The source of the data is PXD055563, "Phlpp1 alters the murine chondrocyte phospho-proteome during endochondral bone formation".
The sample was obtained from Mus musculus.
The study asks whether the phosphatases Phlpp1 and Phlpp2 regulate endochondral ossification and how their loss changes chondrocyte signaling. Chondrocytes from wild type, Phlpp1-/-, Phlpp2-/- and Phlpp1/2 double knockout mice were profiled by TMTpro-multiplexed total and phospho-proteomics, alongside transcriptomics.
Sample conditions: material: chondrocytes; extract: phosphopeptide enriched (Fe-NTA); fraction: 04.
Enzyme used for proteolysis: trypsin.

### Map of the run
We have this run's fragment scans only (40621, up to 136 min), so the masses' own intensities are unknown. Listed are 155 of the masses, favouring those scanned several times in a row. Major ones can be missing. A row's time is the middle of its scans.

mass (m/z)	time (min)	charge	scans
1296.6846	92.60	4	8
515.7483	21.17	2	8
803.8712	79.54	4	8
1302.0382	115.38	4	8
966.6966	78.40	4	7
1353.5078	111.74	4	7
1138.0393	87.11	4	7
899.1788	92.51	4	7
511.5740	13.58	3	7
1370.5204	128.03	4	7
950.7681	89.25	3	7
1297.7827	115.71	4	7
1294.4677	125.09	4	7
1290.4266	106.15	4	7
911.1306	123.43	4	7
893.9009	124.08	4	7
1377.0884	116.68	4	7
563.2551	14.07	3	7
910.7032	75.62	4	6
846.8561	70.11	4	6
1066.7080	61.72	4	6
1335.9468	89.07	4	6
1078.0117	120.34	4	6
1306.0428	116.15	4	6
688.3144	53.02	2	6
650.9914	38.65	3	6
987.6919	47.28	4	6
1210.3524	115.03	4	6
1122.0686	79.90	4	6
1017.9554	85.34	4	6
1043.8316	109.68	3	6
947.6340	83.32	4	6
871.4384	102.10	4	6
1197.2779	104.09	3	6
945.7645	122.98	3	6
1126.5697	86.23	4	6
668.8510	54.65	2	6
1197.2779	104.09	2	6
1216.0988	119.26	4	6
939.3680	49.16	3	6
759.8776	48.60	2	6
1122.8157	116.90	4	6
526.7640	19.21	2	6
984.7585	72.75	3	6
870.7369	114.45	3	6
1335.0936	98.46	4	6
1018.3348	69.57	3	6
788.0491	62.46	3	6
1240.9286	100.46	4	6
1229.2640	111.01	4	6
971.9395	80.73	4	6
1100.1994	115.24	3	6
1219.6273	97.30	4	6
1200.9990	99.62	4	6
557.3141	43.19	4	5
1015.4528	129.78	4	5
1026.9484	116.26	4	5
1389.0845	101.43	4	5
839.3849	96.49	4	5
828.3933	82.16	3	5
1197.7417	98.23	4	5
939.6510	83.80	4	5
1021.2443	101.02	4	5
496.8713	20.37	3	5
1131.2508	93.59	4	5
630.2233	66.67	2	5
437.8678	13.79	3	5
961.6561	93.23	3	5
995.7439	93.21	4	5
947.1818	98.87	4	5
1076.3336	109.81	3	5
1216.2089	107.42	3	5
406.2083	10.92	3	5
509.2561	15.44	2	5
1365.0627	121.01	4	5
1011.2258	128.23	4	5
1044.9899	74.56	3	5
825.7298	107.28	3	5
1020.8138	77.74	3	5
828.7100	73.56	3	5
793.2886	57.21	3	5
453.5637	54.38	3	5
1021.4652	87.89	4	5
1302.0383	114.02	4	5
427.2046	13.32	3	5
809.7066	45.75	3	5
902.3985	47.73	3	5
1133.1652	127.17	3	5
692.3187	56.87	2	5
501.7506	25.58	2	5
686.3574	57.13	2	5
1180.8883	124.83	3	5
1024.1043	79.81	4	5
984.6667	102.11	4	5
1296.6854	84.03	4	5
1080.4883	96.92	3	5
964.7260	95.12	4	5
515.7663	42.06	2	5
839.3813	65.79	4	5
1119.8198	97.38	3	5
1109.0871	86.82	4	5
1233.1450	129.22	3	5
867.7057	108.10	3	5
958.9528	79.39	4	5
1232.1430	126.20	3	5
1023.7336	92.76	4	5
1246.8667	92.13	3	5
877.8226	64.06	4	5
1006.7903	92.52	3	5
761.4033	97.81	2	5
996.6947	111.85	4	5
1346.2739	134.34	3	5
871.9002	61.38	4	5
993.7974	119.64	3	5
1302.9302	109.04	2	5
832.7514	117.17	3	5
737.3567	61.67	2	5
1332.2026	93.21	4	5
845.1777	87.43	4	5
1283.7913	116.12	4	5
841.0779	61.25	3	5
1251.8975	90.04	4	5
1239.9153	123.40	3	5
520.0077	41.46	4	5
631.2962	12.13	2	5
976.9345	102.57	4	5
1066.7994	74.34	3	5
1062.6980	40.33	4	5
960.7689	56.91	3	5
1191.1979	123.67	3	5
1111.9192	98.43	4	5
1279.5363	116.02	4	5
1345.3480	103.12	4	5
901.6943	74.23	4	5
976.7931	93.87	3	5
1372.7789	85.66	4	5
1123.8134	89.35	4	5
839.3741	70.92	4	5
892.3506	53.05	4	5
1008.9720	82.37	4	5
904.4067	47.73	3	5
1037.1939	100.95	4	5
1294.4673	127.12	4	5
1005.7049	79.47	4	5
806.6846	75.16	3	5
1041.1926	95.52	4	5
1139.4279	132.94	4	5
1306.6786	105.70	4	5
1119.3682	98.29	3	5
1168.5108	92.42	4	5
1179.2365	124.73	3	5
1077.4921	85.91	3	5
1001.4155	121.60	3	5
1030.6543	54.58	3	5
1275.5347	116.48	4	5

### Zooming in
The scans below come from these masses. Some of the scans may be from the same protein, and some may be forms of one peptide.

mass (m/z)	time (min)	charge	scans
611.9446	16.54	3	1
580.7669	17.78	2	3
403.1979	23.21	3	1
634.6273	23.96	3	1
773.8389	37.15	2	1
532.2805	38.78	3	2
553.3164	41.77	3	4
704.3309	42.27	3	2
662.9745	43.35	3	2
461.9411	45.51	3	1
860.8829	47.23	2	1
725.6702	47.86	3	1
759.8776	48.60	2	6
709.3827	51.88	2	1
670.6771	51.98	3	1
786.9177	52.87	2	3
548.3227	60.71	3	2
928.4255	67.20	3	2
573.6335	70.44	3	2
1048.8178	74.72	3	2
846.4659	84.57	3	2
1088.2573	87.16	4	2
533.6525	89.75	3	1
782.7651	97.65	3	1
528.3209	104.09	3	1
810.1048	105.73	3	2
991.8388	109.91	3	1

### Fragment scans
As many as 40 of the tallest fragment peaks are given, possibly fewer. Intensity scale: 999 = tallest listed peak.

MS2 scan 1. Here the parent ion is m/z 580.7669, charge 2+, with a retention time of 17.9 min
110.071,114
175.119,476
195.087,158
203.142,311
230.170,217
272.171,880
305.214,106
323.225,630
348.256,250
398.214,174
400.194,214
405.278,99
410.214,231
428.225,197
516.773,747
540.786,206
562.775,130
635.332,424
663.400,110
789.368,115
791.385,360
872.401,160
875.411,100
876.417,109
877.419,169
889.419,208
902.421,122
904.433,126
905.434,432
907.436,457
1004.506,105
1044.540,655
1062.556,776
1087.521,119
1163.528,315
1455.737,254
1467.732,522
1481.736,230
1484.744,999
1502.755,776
Peptide: (tmtpro)-SQDSS(ph)PR
ID confidence: 90%
Source protein: tRNA-splicing endonuclease subunit Sen54 (Tsen54, Q8C2A2) (or a close relative)
Annotated peaks:
ion	m/z
y1	175.119
y2	272.171
cleaved tag	305.214
y4-H3PO4	428.225
b3	635.332
b5-H3PO4	791.385

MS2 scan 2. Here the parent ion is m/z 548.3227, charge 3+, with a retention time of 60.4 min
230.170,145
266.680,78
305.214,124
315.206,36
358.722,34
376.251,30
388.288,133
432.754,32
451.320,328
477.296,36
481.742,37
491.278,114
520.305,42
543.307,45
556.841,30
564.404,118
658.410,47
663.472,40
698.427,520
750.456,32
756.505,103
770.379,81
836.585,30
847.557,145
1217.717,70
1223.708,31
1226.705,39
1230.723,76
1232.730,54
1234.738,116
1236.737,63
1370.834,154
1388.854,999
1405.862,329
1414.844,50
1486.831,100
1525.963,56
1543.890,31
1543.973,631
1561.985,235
Peptide: (tmtpro)-ARPS(ph)PSVIK(tmtpro)
ID confidence: 90%
Close rivals: (tmtpro)-ARPSPS(ph)VIK(tmtpro), probability 10%
Localization is not certain.
Source protein: Heterochromatin protein 1-binding protein 3 (Hp1bp3, Q3TEA8)
Annotated peaks under the best match:
ion	m/z
b2(2+)	266.680
cleaved tag	305.214
b3(2+)	315.206
b1	376.251
y1	451.320
b6-H2O(2+)	481.742
y2	564.404
y3	663.472
b4-H3PO4	698.427
y5	847.557

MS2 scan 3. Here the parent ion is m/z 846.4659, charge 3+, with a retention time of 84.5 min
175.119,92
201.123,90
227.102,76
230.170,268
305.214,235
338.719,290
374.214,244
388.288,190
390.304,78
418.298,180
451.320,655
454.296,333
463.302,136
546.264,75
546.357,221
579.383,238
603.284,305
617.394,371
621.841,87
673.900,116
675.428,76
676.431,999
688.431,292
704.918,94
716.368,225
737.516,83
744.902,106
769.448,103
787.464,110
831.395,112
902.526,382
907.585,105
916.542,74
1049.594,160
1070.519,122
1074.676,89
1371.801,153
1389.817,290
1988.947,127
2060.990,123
Peptide: (tmtpro)-K(tmtpro)TS(ph)PASLDFPEPQK(tmtpro)
ID confidence: 80%
Close rivals: (tmtpro)-K(tmtpro)TSPAS(ph)LDFPEPQK(tmtpro), probability 10%
Localization is not certain.
Source protein: Chromosome alignment-maintaining phosphoprotein 1 (Champ1, Q8K327)
Annotated peaks under the best match:
ion	m/z
int. SL	201.123
int. PE	227.102
cleaved tag	305.214
y3(2+)	338.719
y1	451.320
b3-H3PO4(2+)	454.296
y2	579.383
b6-H2O(2+)	621.841
y3	676.431
b1	737.516
b8(2+)	744.902
b9-H3PO4(2+)	769.448
y4-H2O	787.464
y5	902.526
b3-H3PO4	907.585
y6	1049.594

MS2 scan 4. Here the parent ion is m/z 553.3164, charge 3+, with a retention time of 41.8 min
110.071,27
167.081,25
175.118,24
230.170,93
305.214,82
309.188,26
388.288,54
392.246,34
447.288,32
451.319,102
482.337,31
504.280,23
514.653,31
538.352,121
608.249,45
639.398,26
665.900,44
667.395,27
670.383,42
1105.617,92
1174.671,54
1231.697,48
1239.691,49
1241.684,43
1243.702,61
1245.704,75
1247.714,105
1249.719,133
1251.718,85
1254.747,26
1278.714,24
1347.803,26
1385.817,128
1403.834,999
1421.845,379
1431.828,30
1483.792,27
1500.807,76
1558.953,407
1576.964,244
Peptide: (tmtpro)-SAGPLGPGQVAFPR
ID confidence: 60%
Close rivals: (tmtpro)-SGDGK(tmtpro)TSVWI, probability 5%
More than one peptide fits the precursor and some of the fragments.
Source protein: Decreased expression in renal and prostate cancer protein (Derpc, P0CG14), if the peptide is right
Annotated peaks under the best match:
ion	m/z
y1	175.118
cleaved tag	305.214
b1	392.246
b11	1239.691

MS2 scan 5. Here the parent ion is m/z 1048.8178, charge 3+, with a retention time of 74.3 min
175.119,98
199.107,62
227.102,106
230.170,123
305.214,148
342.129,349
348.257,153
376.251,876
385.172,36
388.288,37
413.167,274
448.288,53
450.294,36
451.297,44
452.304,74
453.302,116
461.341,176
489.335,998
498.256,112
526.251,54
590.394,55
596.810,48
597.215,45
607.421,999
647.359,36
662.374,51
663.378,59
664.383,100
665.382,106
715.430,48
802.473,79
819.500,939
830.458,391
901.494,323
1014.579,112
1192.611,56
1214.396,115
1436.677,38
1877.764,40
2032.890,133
Peptide: (tmtpro)-AIPEDAIPEES(ph)GDEDEEDPDK(tmtpro)R
ID confidence: 99%
Source protein: Histone deacetylase 1 (Hdac1, O09106)
Annotated peaks:
ion	m/z
y1	175.119
int. PE-CO	199.107
int. PE	227.102
cleaved tag	305.214
int. PED	342.129
a1	348.257
b1	376.251
int. PEDA	413.167
a2	461.341
b2	489.335
int. PEDAI	526.251
y2-NH3	590.394
y7(2+)	596.810
y2	607.421
b4	715.430
y4-NH3	802.473
y4	819.500
b5	830.458
b6	901.494
b7	1014.579
y7	1192.611
y9	1436.677
y15-H3PO4	2032.890

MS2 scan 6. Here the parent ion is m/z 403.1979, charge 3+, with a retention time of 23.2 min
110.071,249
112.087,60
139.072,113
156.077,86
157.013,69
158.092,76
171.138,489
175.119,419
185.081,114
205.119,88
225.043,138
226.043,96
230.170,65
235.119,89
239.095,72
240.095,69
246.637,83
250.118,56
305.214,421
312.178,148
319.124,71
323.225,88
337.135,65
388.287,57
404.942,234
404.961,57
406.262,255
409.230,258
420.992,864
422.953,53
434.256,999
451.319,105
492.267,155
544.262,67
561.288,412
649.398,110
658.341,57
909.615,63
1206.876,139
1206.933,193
Peptide: (tmtpro)-EPST(ph)PHR
ID confidence: 95%
Source protein: Citron Rho-interacting kinase (Cit, P49025)
Annotated peaks:
ion	m/z
H immonium	110.071
R-NH3 immonium	112.087
y1-NH3	158.092
y1	175.119
y3(2+)	205.119
y4-H3PO4(2+)	246.637
cleaved tag	305.214
y2	312.178
a1	406.262
y3	409.230
b1	434.256
y4-H3PO4	492.267

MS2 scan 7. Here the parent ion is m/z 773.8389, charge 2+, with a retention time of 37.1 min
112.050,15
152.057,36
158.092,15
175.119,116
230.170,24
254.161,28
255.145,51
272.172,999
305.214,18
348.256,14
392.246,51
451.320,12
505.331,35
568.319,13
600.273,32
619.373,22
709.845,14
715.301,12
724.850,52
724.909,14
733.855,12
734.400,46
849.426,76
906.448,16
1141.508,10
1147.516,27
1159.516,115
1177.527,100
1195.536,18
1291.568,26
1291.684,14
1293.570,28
Peptide: (tmtpro)-SINDDGSS(ph)DPR
ID confidence: 50%
Close rivals: (tmtpro)-SINDDGS(ph)SDPR, probability 50%
Localization is not certain.
Source protein: Atrophin-1 (Atn1, O35126)
Annotated peaks under the best match:
ion	m/z
y1-NH3	158.092
y1	175.119
y2-H2O	254.161
y2-NH3	255.145
y2	272.172
cleaved tag	305.214
b1	392.246
b2	505.331
y6-H3PO4	600.273
b3	619.373
y7-H3PO4	715.301
prec-H3PO4(2+)	724.850
b4	734.400
b5	849.426
b6	906.448
b9-H3PO4	1177.527

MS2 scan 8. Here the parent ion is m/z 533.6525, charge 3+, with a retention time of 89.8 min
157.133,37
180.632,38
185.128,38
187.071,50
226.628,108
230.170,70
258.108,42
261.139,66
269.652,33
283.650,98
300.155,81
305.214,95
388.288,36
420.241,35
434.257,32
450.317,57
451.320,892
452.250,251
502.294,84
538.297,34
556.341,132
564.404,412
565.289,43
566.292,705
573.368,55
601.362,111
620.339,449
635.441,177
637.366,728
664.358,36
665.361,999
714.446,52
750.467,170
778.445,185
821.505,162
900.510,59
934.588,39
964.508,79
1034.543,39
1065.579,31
Peptide: (tmtpro)-M(ox)NVLADALK(tmtpro)
ID confidence: 99%
Source protein: Small ribosomal subunit protein uS8 (Rps15a, P62245)
Annotated peaks:
ion	m/z
int. LA-CO	157.133
int. LA	185.128
int. AD	187.071
int. ADA	258.108
int. LAD	300.155
cleaved tag	305.214
y1	451.320
b1	452.250
b2-CH4SO	502.294
a2	538.297
y2	564.404
b2	566.292
b3-CH4SO	601.362
y3	635.441
a3	637.366
b3	665.361
b4-CH4SO	714.446
y4	750.467
b4	778.445
y5	821.505
b6-CH4SO	900.510
y6	934.588
b6	964.508

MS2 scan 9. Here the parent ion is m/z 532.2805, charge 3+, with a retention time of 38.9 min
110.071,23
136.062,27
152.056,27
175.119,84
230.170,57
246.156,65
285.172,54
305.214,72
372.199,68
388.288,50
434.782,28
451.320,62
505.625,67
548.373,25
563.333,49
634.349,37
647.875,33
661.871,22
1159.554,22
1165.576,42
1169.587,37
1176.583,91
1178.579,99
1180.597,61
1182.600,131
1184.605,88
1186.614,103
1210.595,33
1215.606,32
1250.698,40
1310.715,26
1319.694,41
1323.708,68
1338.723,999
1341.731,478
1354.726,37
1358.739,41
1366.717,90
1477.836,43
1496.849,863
Peptide: (tmtpro)-MK(tmtpro)QEGS(ph)AR
ID confidence: 90%
Source protein: 26S proteasome non-ATPase regulatory subunit 3 (Psmd3, P14685)
Annotated peaks:
ion	m/z
y1	175.119
y2	246.156
cleaved tag	305.214
y4-H3PO4	372.199
b2(2+)	434.782
b4(2+)	563.333
b7-H3PO4(2+)	661.871

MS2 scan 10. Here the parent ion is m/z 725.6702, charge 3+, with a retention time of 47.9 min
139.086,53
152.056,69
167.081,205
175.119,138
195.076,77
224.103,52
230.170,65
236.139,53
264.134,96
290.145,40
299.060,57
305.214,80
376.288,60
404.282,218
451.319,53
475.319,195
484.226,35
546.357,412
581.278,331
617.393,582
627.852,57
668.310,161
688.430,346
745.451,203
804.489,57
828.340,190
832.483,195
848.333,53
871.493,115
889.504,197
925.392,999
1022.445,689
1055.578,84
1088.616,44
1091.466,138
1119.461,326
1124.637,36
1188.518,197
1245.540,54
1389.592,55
Peptide: (tmtpro)-VAAAAGSGPS(ph)PPC(cam)SPGHDR
ID confidence: 99%
Source protein: Phosphatidylinositol 4-kinase type 2-alpha (Pi4k2a, Q2TBE6)
Annotated peaks:
ion	m/z
y1	175.119
y2	290.145
cleaved tag	305.214
a1	376.288
b1	404.282
b2	475.319
y4	484.226
b3	546.357
y5	581.278
b4	617.393
y6	668.310
b5	688.430
b6	745.451
a7	804.489
y7	828.340
b7	832.483
b8-H2O	871.493
b8	889.504
y8	925.392
y9	1022.445
b10-H3PO4	1055.578
y10-H3PO4	1091.466
y11-H3PO4	1188.518
y12-H3PO4	1245.540
y14-H3PO4	1389.592

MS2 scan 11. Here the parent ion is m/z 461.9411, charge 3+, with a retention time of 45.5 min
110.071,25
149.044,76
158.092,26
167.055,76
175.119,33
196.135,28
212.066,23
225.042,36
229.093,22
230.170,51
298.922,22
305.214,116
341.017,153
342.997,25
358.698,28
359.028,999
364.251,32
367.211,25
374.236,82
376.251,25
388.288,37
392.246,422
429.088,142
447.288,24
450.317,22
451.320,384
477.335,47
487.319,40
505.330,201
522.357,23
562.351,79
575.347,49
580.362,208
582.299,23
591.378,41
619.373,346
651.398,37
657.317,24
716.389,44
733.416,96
Peptide: (tmtpro)-SINNAEK(tmtpro)
ID confidence: 99%
Source protein: Small ribosomal subunit protein uS8 (Rps15a, P62245)
Annotated peaks:
ion	m/z
int. NN	229.093
cleaved tag	305.214
a1	364.251
b1	392.246
y1	451.320
a2	477.335
b2-H2O	487.319
b2	505.330
y2-H2O	562.351
y2	580.362
a3	591.378
b3	619.373
y3	651.398
b4-NH3	716.389
b4	733.416

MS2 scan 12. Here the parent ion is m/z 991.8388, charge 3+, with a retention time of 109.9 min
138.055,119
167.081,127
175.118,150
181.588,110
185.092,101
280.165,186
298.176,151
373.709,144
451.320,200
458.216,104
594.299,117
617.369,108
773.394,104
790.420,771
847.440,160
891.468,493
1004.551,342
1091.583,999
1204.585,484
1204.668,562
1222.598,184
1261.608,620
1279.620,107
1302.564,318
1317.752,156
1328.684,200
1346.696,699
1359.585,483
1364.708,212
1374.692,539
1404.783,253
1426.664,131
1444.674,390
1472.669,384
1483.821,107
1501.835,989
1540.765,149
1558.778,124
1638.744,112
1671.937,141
Peptide: (tmtpro)-RSS(ph)EASQGDGLPSLLSLTPVQQYR
ID confidence: 60%
Close rivals: (tmtpro)-RS(ph)SEASQGDGLPSLLSLTPVQQYR, probability 40%
Localization is not certain.
Source protein: Transcriptional activator GLI3 (Gli3, Q61602)
Annotated peaks under the best match:
ion	m/z
int. PS-H2O	167.081
y1	175.118
int. PS	185.092
int. LPS-H2O	280.165
int. LPS	298.176
b4-H3PO4(2+)	373.709
b5(2+)	458.216
y4	594.299
b3-H3PO4	617.369
y6-NH3	773.394
y6	790.420
y7	891.468
y8	1004.551
y9	1091.583
b9-H3PO4	1204.585
y10	1204.668
b10-H3PO4	1261.608
b9	1302.564
y11	1317.752
b10	1359.585
b11-H3PO4	1374.692
y12	1404.783
a11	1444.674
b11	1472.669
y13-H2O	1483.821
y13	1501.835
b13-H3PO4	1558.778
b13-H2O	1638.744
y15	1671.937

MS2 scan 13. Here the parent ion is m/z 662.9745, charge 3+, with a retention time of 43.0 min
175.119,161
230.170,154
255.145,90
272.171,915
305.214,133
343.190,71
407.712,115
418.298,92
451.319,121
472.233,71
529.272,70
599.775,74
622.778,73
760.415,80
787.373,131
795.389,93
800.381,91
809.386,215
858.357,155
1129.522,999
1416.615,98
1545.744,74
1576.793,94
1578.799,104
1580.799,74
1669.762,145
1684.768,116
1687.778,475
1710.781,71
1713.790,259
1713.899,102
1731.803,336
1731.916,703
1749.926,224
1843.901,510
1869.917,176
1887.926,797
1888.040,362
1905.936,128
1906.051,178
Peptide: (tmtpro)-LGTS(ph)DGEEERQEPR
ID confidence: 70%
Close rivals: (tmtpro)-LGT(ph)SDGEEERQEPR, probability 25%
Localization is not certain.
Source protein: tRNA methyltransferase 10 homolog A (Trmt10a, A0A0R4J205)
Annotated peaks under the best match:
ion	m/z
y1	175.119
y2-NH3	255.145
y2	272.171
cleaved tag	305.214
y5(2+)	343.190
y6(2+)	407.712
b1	418.298
y7(2+)	472.233
y4	529.272
y10(2+)	622.778
b5-H3PO4	760.415
b12-H3PO4(2+)	809.386
y9	1129.522

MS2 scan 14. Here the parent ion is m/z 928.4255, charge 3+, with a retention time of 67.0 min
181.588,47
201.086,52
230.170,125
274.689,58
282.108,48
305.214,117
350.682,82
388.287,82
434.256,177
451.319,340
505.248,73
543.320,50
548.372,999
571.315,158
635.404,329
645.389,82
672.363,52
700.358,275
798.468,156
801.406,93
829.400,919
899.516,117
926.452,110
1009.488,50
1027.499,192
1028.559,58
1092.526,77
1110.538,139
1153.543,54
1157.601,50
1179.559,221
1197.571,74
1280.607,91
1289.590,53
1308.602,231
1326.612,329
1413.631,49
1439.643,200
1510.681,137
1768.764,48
Peptide: (tmtpro)-EHEEPTTS(ph)EMAEETYSPK(tmtpro)
ID confidence: 60%
Close rivals: (tmtpro)-EHEEPT(ph)TSEMAEETYSPK(tmtpro), probability 20%; (tmtpro)-EHEEPTT(ph)SEMAEETYSPK(tmtpro), probability 15%
Localization is not certain.
Source protein: Insulin-like growth factor-binding protein 5 (Igfbp5, Q07079)
Annotated peaks under the best match:
ion	m/z
int. AE	201.086
y2(2+)	274.689
cleaved tag	305.214
b3(2+)	350.682
b1	434.256
y1	451.319
b6-H2O(2+)	505.248
a2	543.320
y2	548.372
b2	571.315
y3	635.404
a3	672.363
b3	700.358
y4	798.468
a4	801.406
b4	829.400
y5	899.516
b5	926.452
b6-H2O	1009.488
b6	1027.499
y6	1028.559
b7-H2O	1110.538
y7	1157.601
b8-H3PO4	1197.571
b9-H3PO4	1326.612

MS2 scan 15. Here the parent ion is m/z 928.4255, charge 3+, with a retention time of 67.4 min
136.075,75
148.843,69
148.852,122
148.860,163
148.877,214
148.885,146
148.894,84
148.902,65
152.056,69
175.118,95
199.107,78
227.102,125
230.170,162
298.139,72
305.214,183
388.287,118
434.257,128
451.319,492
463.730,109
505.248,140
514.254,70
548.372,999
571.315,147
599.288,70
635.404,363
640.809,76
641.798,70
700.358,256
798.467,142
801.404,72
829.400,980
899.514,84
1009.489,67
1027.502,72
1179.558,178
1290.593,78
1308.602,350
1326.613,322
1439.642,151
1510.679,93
Peptide: (tmtpro)-EHEEPTTS(ph)EMAEETYSPK(tmtpro)
ID confidence: 70%
Close rivals: (tmtpro)-EHEEPTT(ph)SEMAEETYSPK(tmtpro), probability 25%
Localization is not certain.
Source protein: Insulin-like growth factor-binding protein 5 (Igfbp5, Q07079)
Annotated peaks under the best match:
ion	m/z
Y immonium	136.075
int. PT	199.107
int. EP	227.102
cleaved tag	305.214
b1	434.257
y1	451.319
b5(2+)	463.730
b6-H2O(2+)	505.248
b6(2+)	514.254
y2	548.372
b2	571.315
b8-H3PO4(2+)	599.288
y3	635.404
b3	700.358
y4	798.467
a4	801.404
b4	829.400
y5	899.514
b6-H2O	1009.489
b6	1027.502
b9-H3PO4	1326.613

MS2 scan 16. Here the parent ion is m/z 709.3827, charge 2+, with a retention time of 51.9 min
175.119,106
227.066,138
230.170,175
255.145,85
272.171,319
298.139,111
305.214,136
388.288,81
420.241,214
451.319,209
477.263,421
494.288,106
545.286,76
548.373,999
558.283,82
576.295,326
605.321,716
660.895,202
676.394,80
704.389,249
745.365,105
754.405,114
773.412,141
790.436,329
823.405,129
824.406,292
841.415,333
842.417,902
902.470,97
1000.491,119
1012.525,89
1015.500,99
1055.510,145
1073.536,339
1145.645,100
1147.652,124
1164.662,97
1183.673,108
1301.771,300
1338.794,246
Peptide: (tmtpro)-DSS(ph)PVPK(tmtpro)
ID confidence: 60%
Close rivals: (tmtpro)-DS(ph)SPVPK(tmtpro), probability 15%
Localization is not certain.
Source protein: Predicted gene, 49394 (Gm49394, A0A2I3BPR3), if the peptide is right
Annotated peaks under the best match:
ion	m/z
cleaved tag	305.214
b1	420.241
y1	451.319
y2	548.373
b3-H3PO4	576.295

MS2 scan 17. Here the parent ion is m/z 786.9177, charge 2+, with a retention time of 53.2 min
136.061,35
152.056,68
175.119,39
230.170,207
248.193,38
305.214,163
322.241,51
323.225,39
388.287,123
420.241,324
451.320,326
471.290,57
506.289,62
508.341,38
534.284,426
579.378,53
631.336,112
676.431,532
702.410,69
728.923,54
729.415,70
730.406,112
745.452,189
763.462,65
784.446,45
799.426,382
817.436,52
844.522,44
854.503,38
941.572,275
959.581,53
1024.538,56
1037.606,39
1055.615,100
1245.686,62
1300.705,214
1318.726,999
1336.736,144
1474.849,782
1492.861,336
Peptide: (tmtpro)-DNPVS(ph)PQK(tmtpro)
ID confidence: 99%
Source protein: tRNA methyltransferase 10 homolog A (Trmt10a, A0A0R4J205)
Annotated peaks:
ion	m/z
cleaved tag	305.214
b1	420.241
y1	451.320
y6-H3PO4(2+)	471.290
a2	506.289
b2	534.284
y2	579.378
b3	631.336
y3	676.431
a4	702.410
b4	730.406
y4-H3PO4	745.452
b5-H3PO4	799.426
y5-H3PO4	844.522
y6-H3PO4	941.572
b7-H3PO4	1024.538
y7-H3PO4	1055.615

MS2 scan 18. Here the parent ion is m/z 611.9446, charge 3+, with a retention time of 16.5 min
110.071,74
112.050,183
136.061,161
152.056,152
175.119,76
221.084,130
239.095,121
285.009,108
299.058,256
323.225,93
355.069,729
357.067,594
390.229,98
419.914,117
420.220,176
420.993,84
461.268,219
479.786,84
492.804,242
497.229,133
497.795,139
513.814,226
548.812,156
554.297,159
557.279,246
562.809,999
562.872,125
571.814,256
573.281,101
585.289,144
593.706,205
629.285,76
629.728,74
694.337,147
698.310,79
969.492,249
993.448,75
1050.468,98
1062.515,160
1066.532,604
Peptide: (tmtpro)-SS(ph)PGAGPSDHHSASR
ID confidence: 80%
Close rivals: (tmtpro)-S(ph)SPGAGPSDHHSASR, probability 15%
Localization is not certain.
Source protein: Lysine-specific demethylase 2A (Kdm2a, P59997)
Annotated peaks under the best match:
ion	m/z
H immonium	110.071
y1	175.119
y4	420.220
b2-H3PO4	461.268
y9(2+)	497.229
y5	557.279
y13-H2O(2+)	629.285
y6	694.337
y9	993.448
y10	1050.468

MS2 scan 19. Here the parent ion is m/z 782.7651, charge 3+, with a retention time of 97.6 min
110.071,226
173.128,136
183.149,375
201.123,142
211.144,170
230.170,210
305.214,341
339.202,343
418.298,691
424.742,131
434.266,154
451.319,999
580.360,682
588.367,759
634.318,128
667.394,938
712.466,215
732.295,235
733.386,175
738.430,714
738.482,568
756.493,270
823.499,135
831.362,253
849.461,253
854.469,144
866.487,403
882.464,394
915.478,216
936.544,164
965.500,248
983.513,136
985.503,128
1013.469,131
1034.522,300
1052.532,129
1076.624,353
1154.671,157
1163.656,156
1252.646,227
Peptide: (tmtpro)-LTS(ph)PVTSISPIQASEK(tmtpro)
ID confidence: 95%
Source protein: BRCA2-interacting transcriptional repressor EMSY (Emsy, Q8BMB0)
Annotated peaks:
ion	m/z
int. VT-CO	173.128
int. PI-CO	183.149
int. VT	201.123
int. PI	211.144
cleaved tag	305.214
int. PIQ	339.202
b1	418.298
y5-H2O(2+)	424.742
y1	451.319
y2	580.360
b3-H3PO4	588.367
y3	667.394
y4	738.430
y5-NH3	849.461
a5	854.469
y5	866.487
b5	882.464
b6-H2O	965.500
b6	983.513
b7-H2O	1052.532
y7	1076.624
y8	1163.656
b9-H2O	1252.646

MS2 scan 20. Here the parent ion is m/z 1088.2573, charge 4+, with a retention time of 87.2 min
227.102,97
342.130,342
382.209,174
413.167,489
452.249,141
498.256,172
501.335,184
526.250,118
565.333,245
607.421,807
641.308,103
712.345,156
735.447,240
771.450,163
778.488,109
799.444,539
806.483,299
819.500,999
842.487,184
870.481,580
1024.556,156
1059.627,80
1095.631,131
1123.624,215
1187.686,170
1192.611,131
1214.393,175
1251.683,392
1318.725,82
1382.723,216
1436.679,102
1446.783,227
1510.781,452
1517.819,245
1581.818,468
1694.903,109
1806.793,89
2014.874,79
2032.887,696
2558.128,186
Against scan 5, this peptide measures about 1205.57 Da heavier. Recurring here: scan 5's y2, y4, y7 and y9. Moved by the same mass: that scan's b1 to 1581.818 (b12 here), b2 to 1694.903 (b13 here).
Peptide: (tmtpro)-M(ox)LPHAPGVQMQAIPEDAIPEES(ph)GDEDEEDPDK(tmtpro)R
ID confidence: 99%
Source protein: Histone deacetylase 1 (Hdac1, O09106)
Annotated peaks:
ion	m/z
int. PE	227.102
int. PED	342.130
int. PGVQ	382.209
int. PEDA	413.167
b1	452.249
b2-CH4SO	501.335
int. PEDAI	526.250
b2	565.333
y2	607.421
int. PGVQMQ	641.308
b4-CH4SO	735.447
a4	771.450
b4	799.444
b5-CH4SO	806.483
y4	819.500
a5	842.487
b5	870.481
b7	1024.556
b8-CH4SO	1059.627
a8	1095.631
b8	1123.624
b9-CH4SO	1187.686
y7	1192.611
b9	1251.683
b10-CH4SO	1318.725
b10	1382.723
y9	1436.679
b11-CH4SO	1446.783
b11	1510.781
b12-CH4SO	1517.819
b12	1581.818
b13	1694.903
y13-H3PO4	1806.793
y15-H3PO4	2032.887
y20-H3PO4	2558.128

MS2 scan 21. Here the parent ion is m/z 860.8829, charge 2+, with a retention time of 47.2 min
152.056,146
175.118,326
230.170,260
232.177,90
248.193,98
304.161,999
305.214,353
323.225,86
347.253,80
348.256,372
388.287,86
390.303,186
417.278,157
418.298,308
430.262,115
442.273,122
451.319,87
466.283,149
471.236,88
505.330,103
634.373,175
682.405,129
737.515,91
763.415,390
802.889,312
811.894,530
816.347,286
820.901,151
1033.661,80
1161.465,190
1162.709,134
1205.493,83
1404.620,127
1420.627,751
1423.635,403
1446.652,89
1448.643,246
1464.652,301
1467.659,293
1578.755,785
Peptide: (tmtpro)-ISEEPS(ph)TSSDER
ID confidence: 45%
Close rivals: (tmtpro)-ISEEPSTSS(ph)DER, probability 20%; (tmtpro)-ISEEPSTS(ph)SDER, probability 20%; (tmtpro)-ISEEPST(ph)SSDER, probability 10%
Localization is not certain.
Source protein: Transcriptional activator GLI3 (Gli3, Q61602)
Annotated peaks under the best match:
ion	m/z
y1	175.118
y2	304.161
cleaved tag	305.214
a1	390.303
b1	418.298
b2	505.330
b3	634.373
b4	763.415
prec-H3PO4(2+)	811.894
y11-H3PO4	1205.493

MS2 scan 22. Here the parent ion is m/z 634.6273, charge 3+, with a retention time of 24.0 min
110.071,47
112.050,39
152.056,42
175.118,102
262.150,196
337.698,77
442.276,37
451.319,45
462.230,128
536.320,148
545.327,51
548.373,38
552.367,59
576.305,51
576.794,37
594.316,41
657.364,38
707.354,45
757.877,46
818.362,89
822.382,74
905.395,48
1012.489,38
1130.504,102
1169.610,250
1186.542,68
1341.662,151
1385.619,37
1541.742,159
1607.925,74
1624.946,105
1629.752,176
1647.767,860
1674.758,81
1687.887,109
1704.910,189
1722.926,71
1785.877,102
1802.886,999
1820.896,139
Peptide: (tmtpro)-S(ph)GSRPQSPSGDAESR
ID confidence: 55%
Close rivals: (tmtpro)-SGS(ph)RPQSPSGDAESR, probability 40%
Localization is not certain.
Source protein: Kelch repeat and BTB domain-containing protein 11 (Kbtbd11, Q8BNW9)
Annotated peaks under the best match:
ion	m/z
y1	175.118
y2	262.150
b4-H3PO4(2+)	337.698
y4	462.230
b12-H3PO4(2+)	707.354
y8	818.362
y9	905.395
y11	1130.504

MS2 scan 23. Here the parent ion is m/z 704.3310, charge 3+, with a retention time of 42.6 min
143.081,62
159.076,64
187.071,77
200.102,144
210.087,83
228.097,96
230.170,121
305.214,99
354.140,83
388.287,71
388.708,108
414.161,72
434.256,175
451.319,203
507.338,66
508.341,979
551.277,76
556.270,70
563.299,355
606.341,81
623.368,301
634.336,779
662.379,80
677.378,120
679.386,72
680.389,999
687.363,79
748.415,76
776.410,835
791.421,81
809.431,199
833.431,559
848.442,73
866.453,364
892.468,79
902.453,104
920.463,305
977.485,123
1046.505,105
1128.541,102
Peptide: (tmtpro)-EEAAAGSGS(ph)TGEGDGK(tmtpro)
ID confidence: 90%
Close rivals: (tmtpro)-EEAAAGSGST(ph)GEGDGK(tmtpro), probability 5%
Localization is not certain.
Source protein: 26S proteasome non-ATPase regulatory subunit 3 (Psmd3, P14685)
Annotated peaks under the best match:
ion	m/z
int. AA	143.081
int. TG	159.076
int. GE	187.071
int. AAG	200.102
cleaved tag	305.214
b1	434.256
y1	451.319
y2	508.341
b2	563.299
a3	606.341
y3	623.368
b3	634.336
y4-H2O	662.379
y4	680.389
b4-H2O	687.363
a5	748.415
b5	776.410
y5-H2O	791.421
y5	809.431
b6	833.431
y6-H2O	848.442
y6	866.453
a7	892.468
b7-H2O	902.453
b7	920.463
b8	977.485
b9-H3PO4	1046.505

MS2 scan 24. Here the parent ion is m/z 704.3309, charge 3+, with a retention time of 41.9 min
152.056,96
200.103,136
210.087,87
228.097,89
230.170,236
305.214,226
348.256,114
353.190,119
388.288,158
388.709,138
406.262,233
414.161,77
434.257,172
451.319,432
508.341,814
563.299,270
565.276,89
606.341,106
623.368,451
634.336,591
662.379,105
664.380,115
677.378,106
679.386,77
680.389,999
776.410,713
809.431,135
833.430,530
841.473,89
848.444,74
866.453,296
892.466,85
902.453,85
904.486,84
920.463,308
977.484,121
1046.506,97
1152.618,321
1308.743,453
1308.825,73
The same precursor as scan 23. Recurring here: that scan's b7, b8, y1, y2, y3, y4, y5 and y6.
Peptide: (tmtpro)-EEAAAGSGS(ph)TGEGDGK(tmtpro)
ID confidence: 80%
Close rivals: (tmtpro)-EEAAAGSGST(ph)GEGDGK(tmtpro), probability 20%
Localization is not certain.
Source protein: 26S proteasome non-ATPase regulatory subunit 3 (Psmd3, P14685)
Annotated peaks under the best match:
ion	m/z
int. AAG	200.103
cleaved tag	305.214
a1	406.262
b1	434.257
y1	451.319
y2	508.341
b2	563.299
a3	606.341
y3	623.368
b3	634.336
y4-H2O	662.379
y4	680.389
b5	776.410
y5	809.431
b6	833.430
y6-H2O	848.444
y6	866.453
a7	892.466
b7-H2O	902.453
b7	920.463
b8	977.484
b9-H3PO4	1046.506

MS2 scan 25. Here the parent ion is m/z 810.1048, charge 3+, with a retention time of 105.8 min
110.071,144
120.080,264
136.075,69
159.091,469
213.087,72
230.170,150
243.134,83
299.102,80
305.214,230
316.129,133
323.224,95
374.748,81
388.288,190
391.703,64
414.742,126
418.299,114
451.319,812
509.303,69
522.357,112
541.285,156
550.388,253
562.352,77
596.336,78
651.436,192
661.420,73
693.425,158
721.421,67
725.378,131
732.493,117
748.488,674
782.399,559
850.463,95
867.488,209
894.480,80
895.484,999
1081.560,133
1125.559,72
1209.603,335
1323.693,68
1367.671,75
Peptide: (tmtpro)-GFSEGLWEIENNPTVK(tmtpro)
ID confidence: 99%
Source protein: Hepatoma-derived growth factor (Hdgf, P51859)
Annotated peaks:
ion	m/z
F immonium	120.080
W immonium	159.091
int. EI	243.134
cleaved tag	305.214
int. WE	316.129
y4(2+)	374.748
y1	451.319
b2	509.303
y2	550.388
b3	596.336
y3	651.436
b4	725.378
y4	748.488
b5	782.399
a6	867.488
b6	895.484
b7	1081.560
b9	1323.693

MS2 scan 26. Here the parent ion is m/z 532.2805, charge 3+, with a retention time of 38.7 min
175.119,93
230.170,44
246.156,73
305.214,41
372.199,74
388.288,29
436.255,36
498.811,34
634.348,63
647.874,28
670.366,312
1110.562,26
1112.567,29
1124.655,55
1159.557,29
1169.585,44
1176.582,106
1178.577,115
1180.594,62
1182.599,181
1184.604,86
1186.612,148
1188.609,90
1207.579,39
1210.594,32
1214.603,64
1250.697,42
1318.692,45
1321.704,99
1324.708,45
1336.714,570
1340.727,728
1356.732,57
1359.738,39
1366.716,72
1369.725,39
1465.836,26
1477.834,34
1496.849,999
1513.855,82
Peptide: (tmtpro)-MK(tmtpro)QEGS(ph)AR
ID confidence: 90%
Source protein: 26S proteasome non-ATPase regulatory subunit 3 (Psmd3, P14685)
Annotated peaks:
ion	m/z
y1	175.119
y2	246.156
cleaved tag	305.214
y4-H3PO4	372.199
b1	436.255
b3(2+)	498.811

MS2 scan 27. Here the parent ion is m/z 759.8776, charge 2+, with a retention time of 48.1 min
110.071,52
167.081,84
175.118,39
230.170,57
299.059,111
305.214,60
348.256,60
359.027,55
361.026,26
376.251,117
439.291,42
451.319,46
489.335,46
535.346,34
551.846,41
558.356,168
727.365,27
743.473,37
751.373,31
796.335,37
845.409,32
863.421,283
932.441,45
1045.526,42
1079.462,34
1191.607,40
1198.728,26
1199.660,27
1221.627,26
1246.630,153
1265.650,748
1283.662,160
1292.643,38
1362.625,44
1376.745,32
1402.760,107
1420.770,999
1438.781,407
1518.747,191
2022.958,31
Peptide: (tmtpro)-AIS(ph)PTSATSSGR
ID confidence: 90%
Source protein: Unconventional myosin-Va (Myo5a, Q99104)
Annotated peaks:
ion	m/z
y1	175.118
cleaved tag	305.214
a1	348.256
b1	376.251
b2	489.335
b3-H3PO4	558.356
prec-NH3(2+)	751.373
y9-H2O	845.409
y9	863.421
y10-H3PO4	932.441
y11-H3PO4	1045.526
prec	1518.747

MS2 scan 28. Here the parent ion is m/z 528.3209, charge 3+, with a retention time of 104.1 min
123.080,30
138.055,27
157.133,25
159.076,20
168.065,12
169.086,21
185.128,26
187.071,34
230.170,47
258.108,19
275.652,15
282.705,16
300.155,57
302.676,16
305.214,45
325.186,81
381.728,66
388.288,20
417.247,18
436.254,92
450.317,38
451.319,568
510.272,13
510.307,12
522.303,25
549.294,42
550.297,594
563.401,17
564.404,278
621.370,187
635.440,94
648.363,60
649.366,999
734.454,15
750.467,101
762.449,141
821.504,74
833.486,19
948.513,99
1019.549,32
Compared with scan 8, the neutral mass is about 15.99 Da lighter. Shared peaks include that scan's y1, y2, y3, y4 and y5. Shifted by that mass: that scan's b1 to 436.254, b2 to 550.297, b3 to 649.366, b4 to 762.449, b6 to 948.513.
Peptide: (tmtpro)-MNVLADALK(tmtpro)
ID confidence: 99%
Source protein: Small ribosomal subunit protein uS8 (Rps15a, P62245)
Annotated peaks:
ion	m/z
int. LA-CO	157.133
int. AD-CO	159.076
int. LA	185.128
int. AD	187.071
int. ADA	258.108
y2(2+)	282.705
int. LAD	300.155
cleaved tag	305.214
b1	436.254
y1	451.319
a2	522.303
b2	550.297
y2	564.404
a3	621.370
y3	635.440
b3	649.366
a4	734.454
y4	750.467
b4	762.449
y5	821.504
b5	833.486
b6	948.513
b7	1019.549

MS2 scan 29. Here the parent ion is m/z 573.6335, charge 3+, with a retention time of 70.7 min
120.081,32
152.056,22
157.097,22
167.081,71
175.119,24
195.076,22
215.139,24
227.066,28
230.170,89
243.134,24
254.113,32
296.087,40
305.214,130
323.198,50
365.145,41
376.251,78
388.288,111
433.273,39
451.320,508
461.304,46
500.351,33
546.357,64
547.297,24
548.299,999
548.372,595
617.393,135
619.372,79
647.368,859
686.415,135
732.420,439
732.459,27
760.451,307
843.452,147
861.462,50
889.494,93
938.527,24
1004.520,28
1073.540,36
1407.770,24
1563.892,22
Peptide: (tmtpro)-AGDVLEDS(ph)PK(tmtpro)
ID confidence: 99%
Source protein: Hepatoma-derived growth factor (Hdgf, P51859)
Annotated peaks:
ion	m/z
int. LE-CO	215.139
int. LE	243.134
cleaved tag	305.214
b1	376.251
b2	433.273
y1	451.320
b3	548.299
y2	548.372
y3-H3PO4	617.393
a4	619.372
b4	647.368
y4-H3PO4	732.420
a5	732.459
b5	760.451
y5-H3PO4	861.462
b6	889.494
b7	1004.520
b8-H3PO4	1073.540

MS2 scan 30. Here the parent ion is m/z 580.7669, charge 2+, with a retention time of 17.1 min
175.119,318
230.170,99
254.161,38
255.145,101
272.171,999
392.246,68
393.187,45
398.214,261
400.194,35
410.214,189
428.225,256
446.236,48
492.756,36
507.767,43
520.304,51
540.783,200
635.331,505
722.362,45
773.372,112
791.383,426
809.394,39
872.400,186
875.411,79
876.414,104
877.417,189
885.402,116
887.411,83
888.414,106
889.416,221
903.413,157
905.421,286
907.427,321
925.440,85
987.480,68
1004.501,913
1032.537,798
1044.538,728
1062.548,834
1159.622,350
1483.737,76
The same precursor as scan 1. Recurring here: that scan's b3, y1 and y2.
Peptide: (tmtpro)-SQDSS(ph)PR
ID confidence: 99%
Source protein: tRNA-splicing endonuclease subunit Sen54 (Tsen54, Q8C2A2) (or a close relative)
Annotated peaks:
ion	m/z
y1	175.119
y2-H2O	254.161
y2-NH3	255.145
y2	272.171
b1	392.246
y4-H3PO4	428.225
b2	520.304
b3	635.331
b4	722.362
b5-H3PO4	791.383

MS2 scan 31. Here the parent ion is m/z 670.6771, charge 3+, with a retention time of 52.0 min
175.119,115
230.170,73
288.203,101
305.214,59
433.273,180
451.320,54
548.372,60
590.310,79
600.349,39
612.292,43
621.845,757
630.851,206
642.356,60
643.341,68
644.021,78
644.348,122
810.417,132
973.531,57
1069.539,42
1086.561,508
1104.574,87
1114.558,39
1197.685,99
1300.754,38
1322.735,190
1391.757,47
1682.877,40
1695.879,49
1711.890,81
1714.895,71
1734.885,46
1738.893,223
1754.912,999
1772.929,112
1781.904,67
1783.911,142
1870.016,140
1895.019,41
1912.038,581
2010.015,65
Peptide: unidentified

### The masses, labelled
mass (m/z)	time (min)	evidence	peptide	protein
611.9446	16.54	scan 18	(tmtpro)-SS(ph)PGAGPSDHHSASR (site uncertain)	Kdm2a
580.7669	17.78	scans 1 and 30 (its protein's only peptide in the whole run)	(tmtpro)-SQDSS(ph)PR	Tsen54 (or a close relative) (rests on one peptide)
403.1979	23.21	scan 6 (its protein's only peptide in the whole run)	(tmtpro)-EPST(ph)PHR	Cit (rests on one peptide)
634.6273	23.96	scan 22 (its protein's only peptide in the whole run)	(tmtpro)-S(ph)GSRPQSPSGDAESR (site uncertain)	Kbtbd11 (rests on one peptide)
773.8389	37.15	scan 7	(tmtpro)-SINDDGSS(ph)DPR (site uncertain)	Atn1
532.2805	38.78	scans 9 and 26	(tmtpro)-MK(tmtpro)QEGS(ph)AR	Psmd3
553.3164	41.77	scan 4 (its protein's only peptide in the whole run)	(tmtpro)-SAGPLGPGQVAFPR (uncertain)	Derpc, if the peptide is right (rests on one peptide)
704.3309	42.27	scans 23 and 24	(tmtpro)-EEAAAGSGS(ph)TGEGDGK(tmtpro) (site uncertain)	Psmd3
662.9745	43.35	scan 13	(tmtpro)-LGTS(ph)DGEEERQEPR (site uncertain)	Trmt10a
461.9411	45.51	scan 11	(tmtpro)-SINNAEK(tmtpro)	Rps15a
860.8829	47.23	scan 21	(tmtpro)-ISEEPS(ph)TSSDER (site uncertain)	Gli3
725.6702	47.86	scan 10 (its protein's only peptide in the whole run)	(tmtpro)-VAAAAGSGPS(ph)PPC(cam)SPGHDR	Pi4k2a (rests on one peptide)
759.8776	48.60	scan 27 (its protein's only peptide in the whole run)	(tmtpro)-AIS(ph)PTSATSSGR	Myo5a (rests on one peptide)
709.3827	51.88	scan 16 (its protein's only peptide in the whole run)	(tmtpro)-DSS(ph)PVPK(tmtpro) (uncertain)	Predicted gene, 49394 (A0A2I3BPR3), if the peptide is right (rests on one peptide)
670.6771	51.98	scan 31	unknown	-
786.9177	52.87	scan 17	(tmtpro)-DNPVS(ph)PQK(tmtpro)	Trmt10a
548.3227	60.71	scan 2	(tmtpro)-ARPS(ph)PSVIK(tmtpro) (site uncertain)	Hp1bp3
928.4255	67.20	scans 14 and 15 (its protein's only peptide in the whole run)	(tmtpro)-EHEEPTTS(ph)EMAEETYSPK(tmtpro) (site uncertain)	Igfbp5 (rests on one peptide)
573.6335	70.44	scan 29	(tmtpro)-AGDVLEDS(ph)PK(tmtpro)	Hdgf
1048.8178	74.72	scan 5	(tmtpro)-AIPEDAIPEES(ph)GDEDEEDPDK(tmtpro)R	Hdac1
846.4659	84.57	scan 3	(tmtpro)-K(tmtpro)TS(ph)PASLDFPEPQK(tmtpro) (site uncertain)	Champ1
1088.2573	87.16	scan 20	(tmtpro)-M(ox)LPHAPGVQMQAIPEDAIPEES(ph)GDEDEEDPDK(tmtpro)R	Hdac1
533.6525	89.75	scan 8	(tmtpro)-M(ox)NVLADALK(tmtpro)	Rps15a
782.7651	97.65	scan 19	(tmtpro)-LTS(ph)PVTSISPIQASEK(tmtpro)	Emsy
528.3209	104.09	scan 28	(tmtpro)-MNVLADALK(tmtpro)	Rps15a
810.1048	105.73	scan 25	(tmtpro)-GFSEGLWEIENNPTVK(tmtpro)	Hdgf
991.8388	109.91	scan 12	(tmtpro)-RSS(ph)EASQGDGLPSLLSLTPVQQYR (site uncertain)	Gli3

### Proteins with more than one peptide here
- Scans 5 and 20: 2 peptides of Histone deacetylase 1 (Hdac1, O09106). These scans cover residues 372-404 of its 482 residues.
- Scans 8, 11 and 28: 2 peptides of Small ribosomal subunit protein uS8 (Rps15a, P62245). These scans cover residues 4-19 of its 130 residues.
- Scans 9, 23, 24 and 26: 2 peptides of 26S proteasome non-ATPase regulatory subunit 3 (Psmd3, P14685). These scans cover residues 1-8 and 37-52 of its 530 residues.
- Scans 12 and 21: 2 peptides of Transcriptional activator GLI3 (Gli3, Q61602). These scans cover residues 71-82 and 905-928 of its 1583 residues.
- Scans 13 and 17: 2 peptides of tRNA methyltransferase 10 homolog A (Trmt10a, A0A0R4J205). These scans cover residues 19-32 and 309-316 of its 328 residues.
- Scans 25 and 29: 2 peptides of Hepatoma-derived growth factor (Hdgf, P51859). These scans cover residues 81-96 and 158-167 of its 237 residues.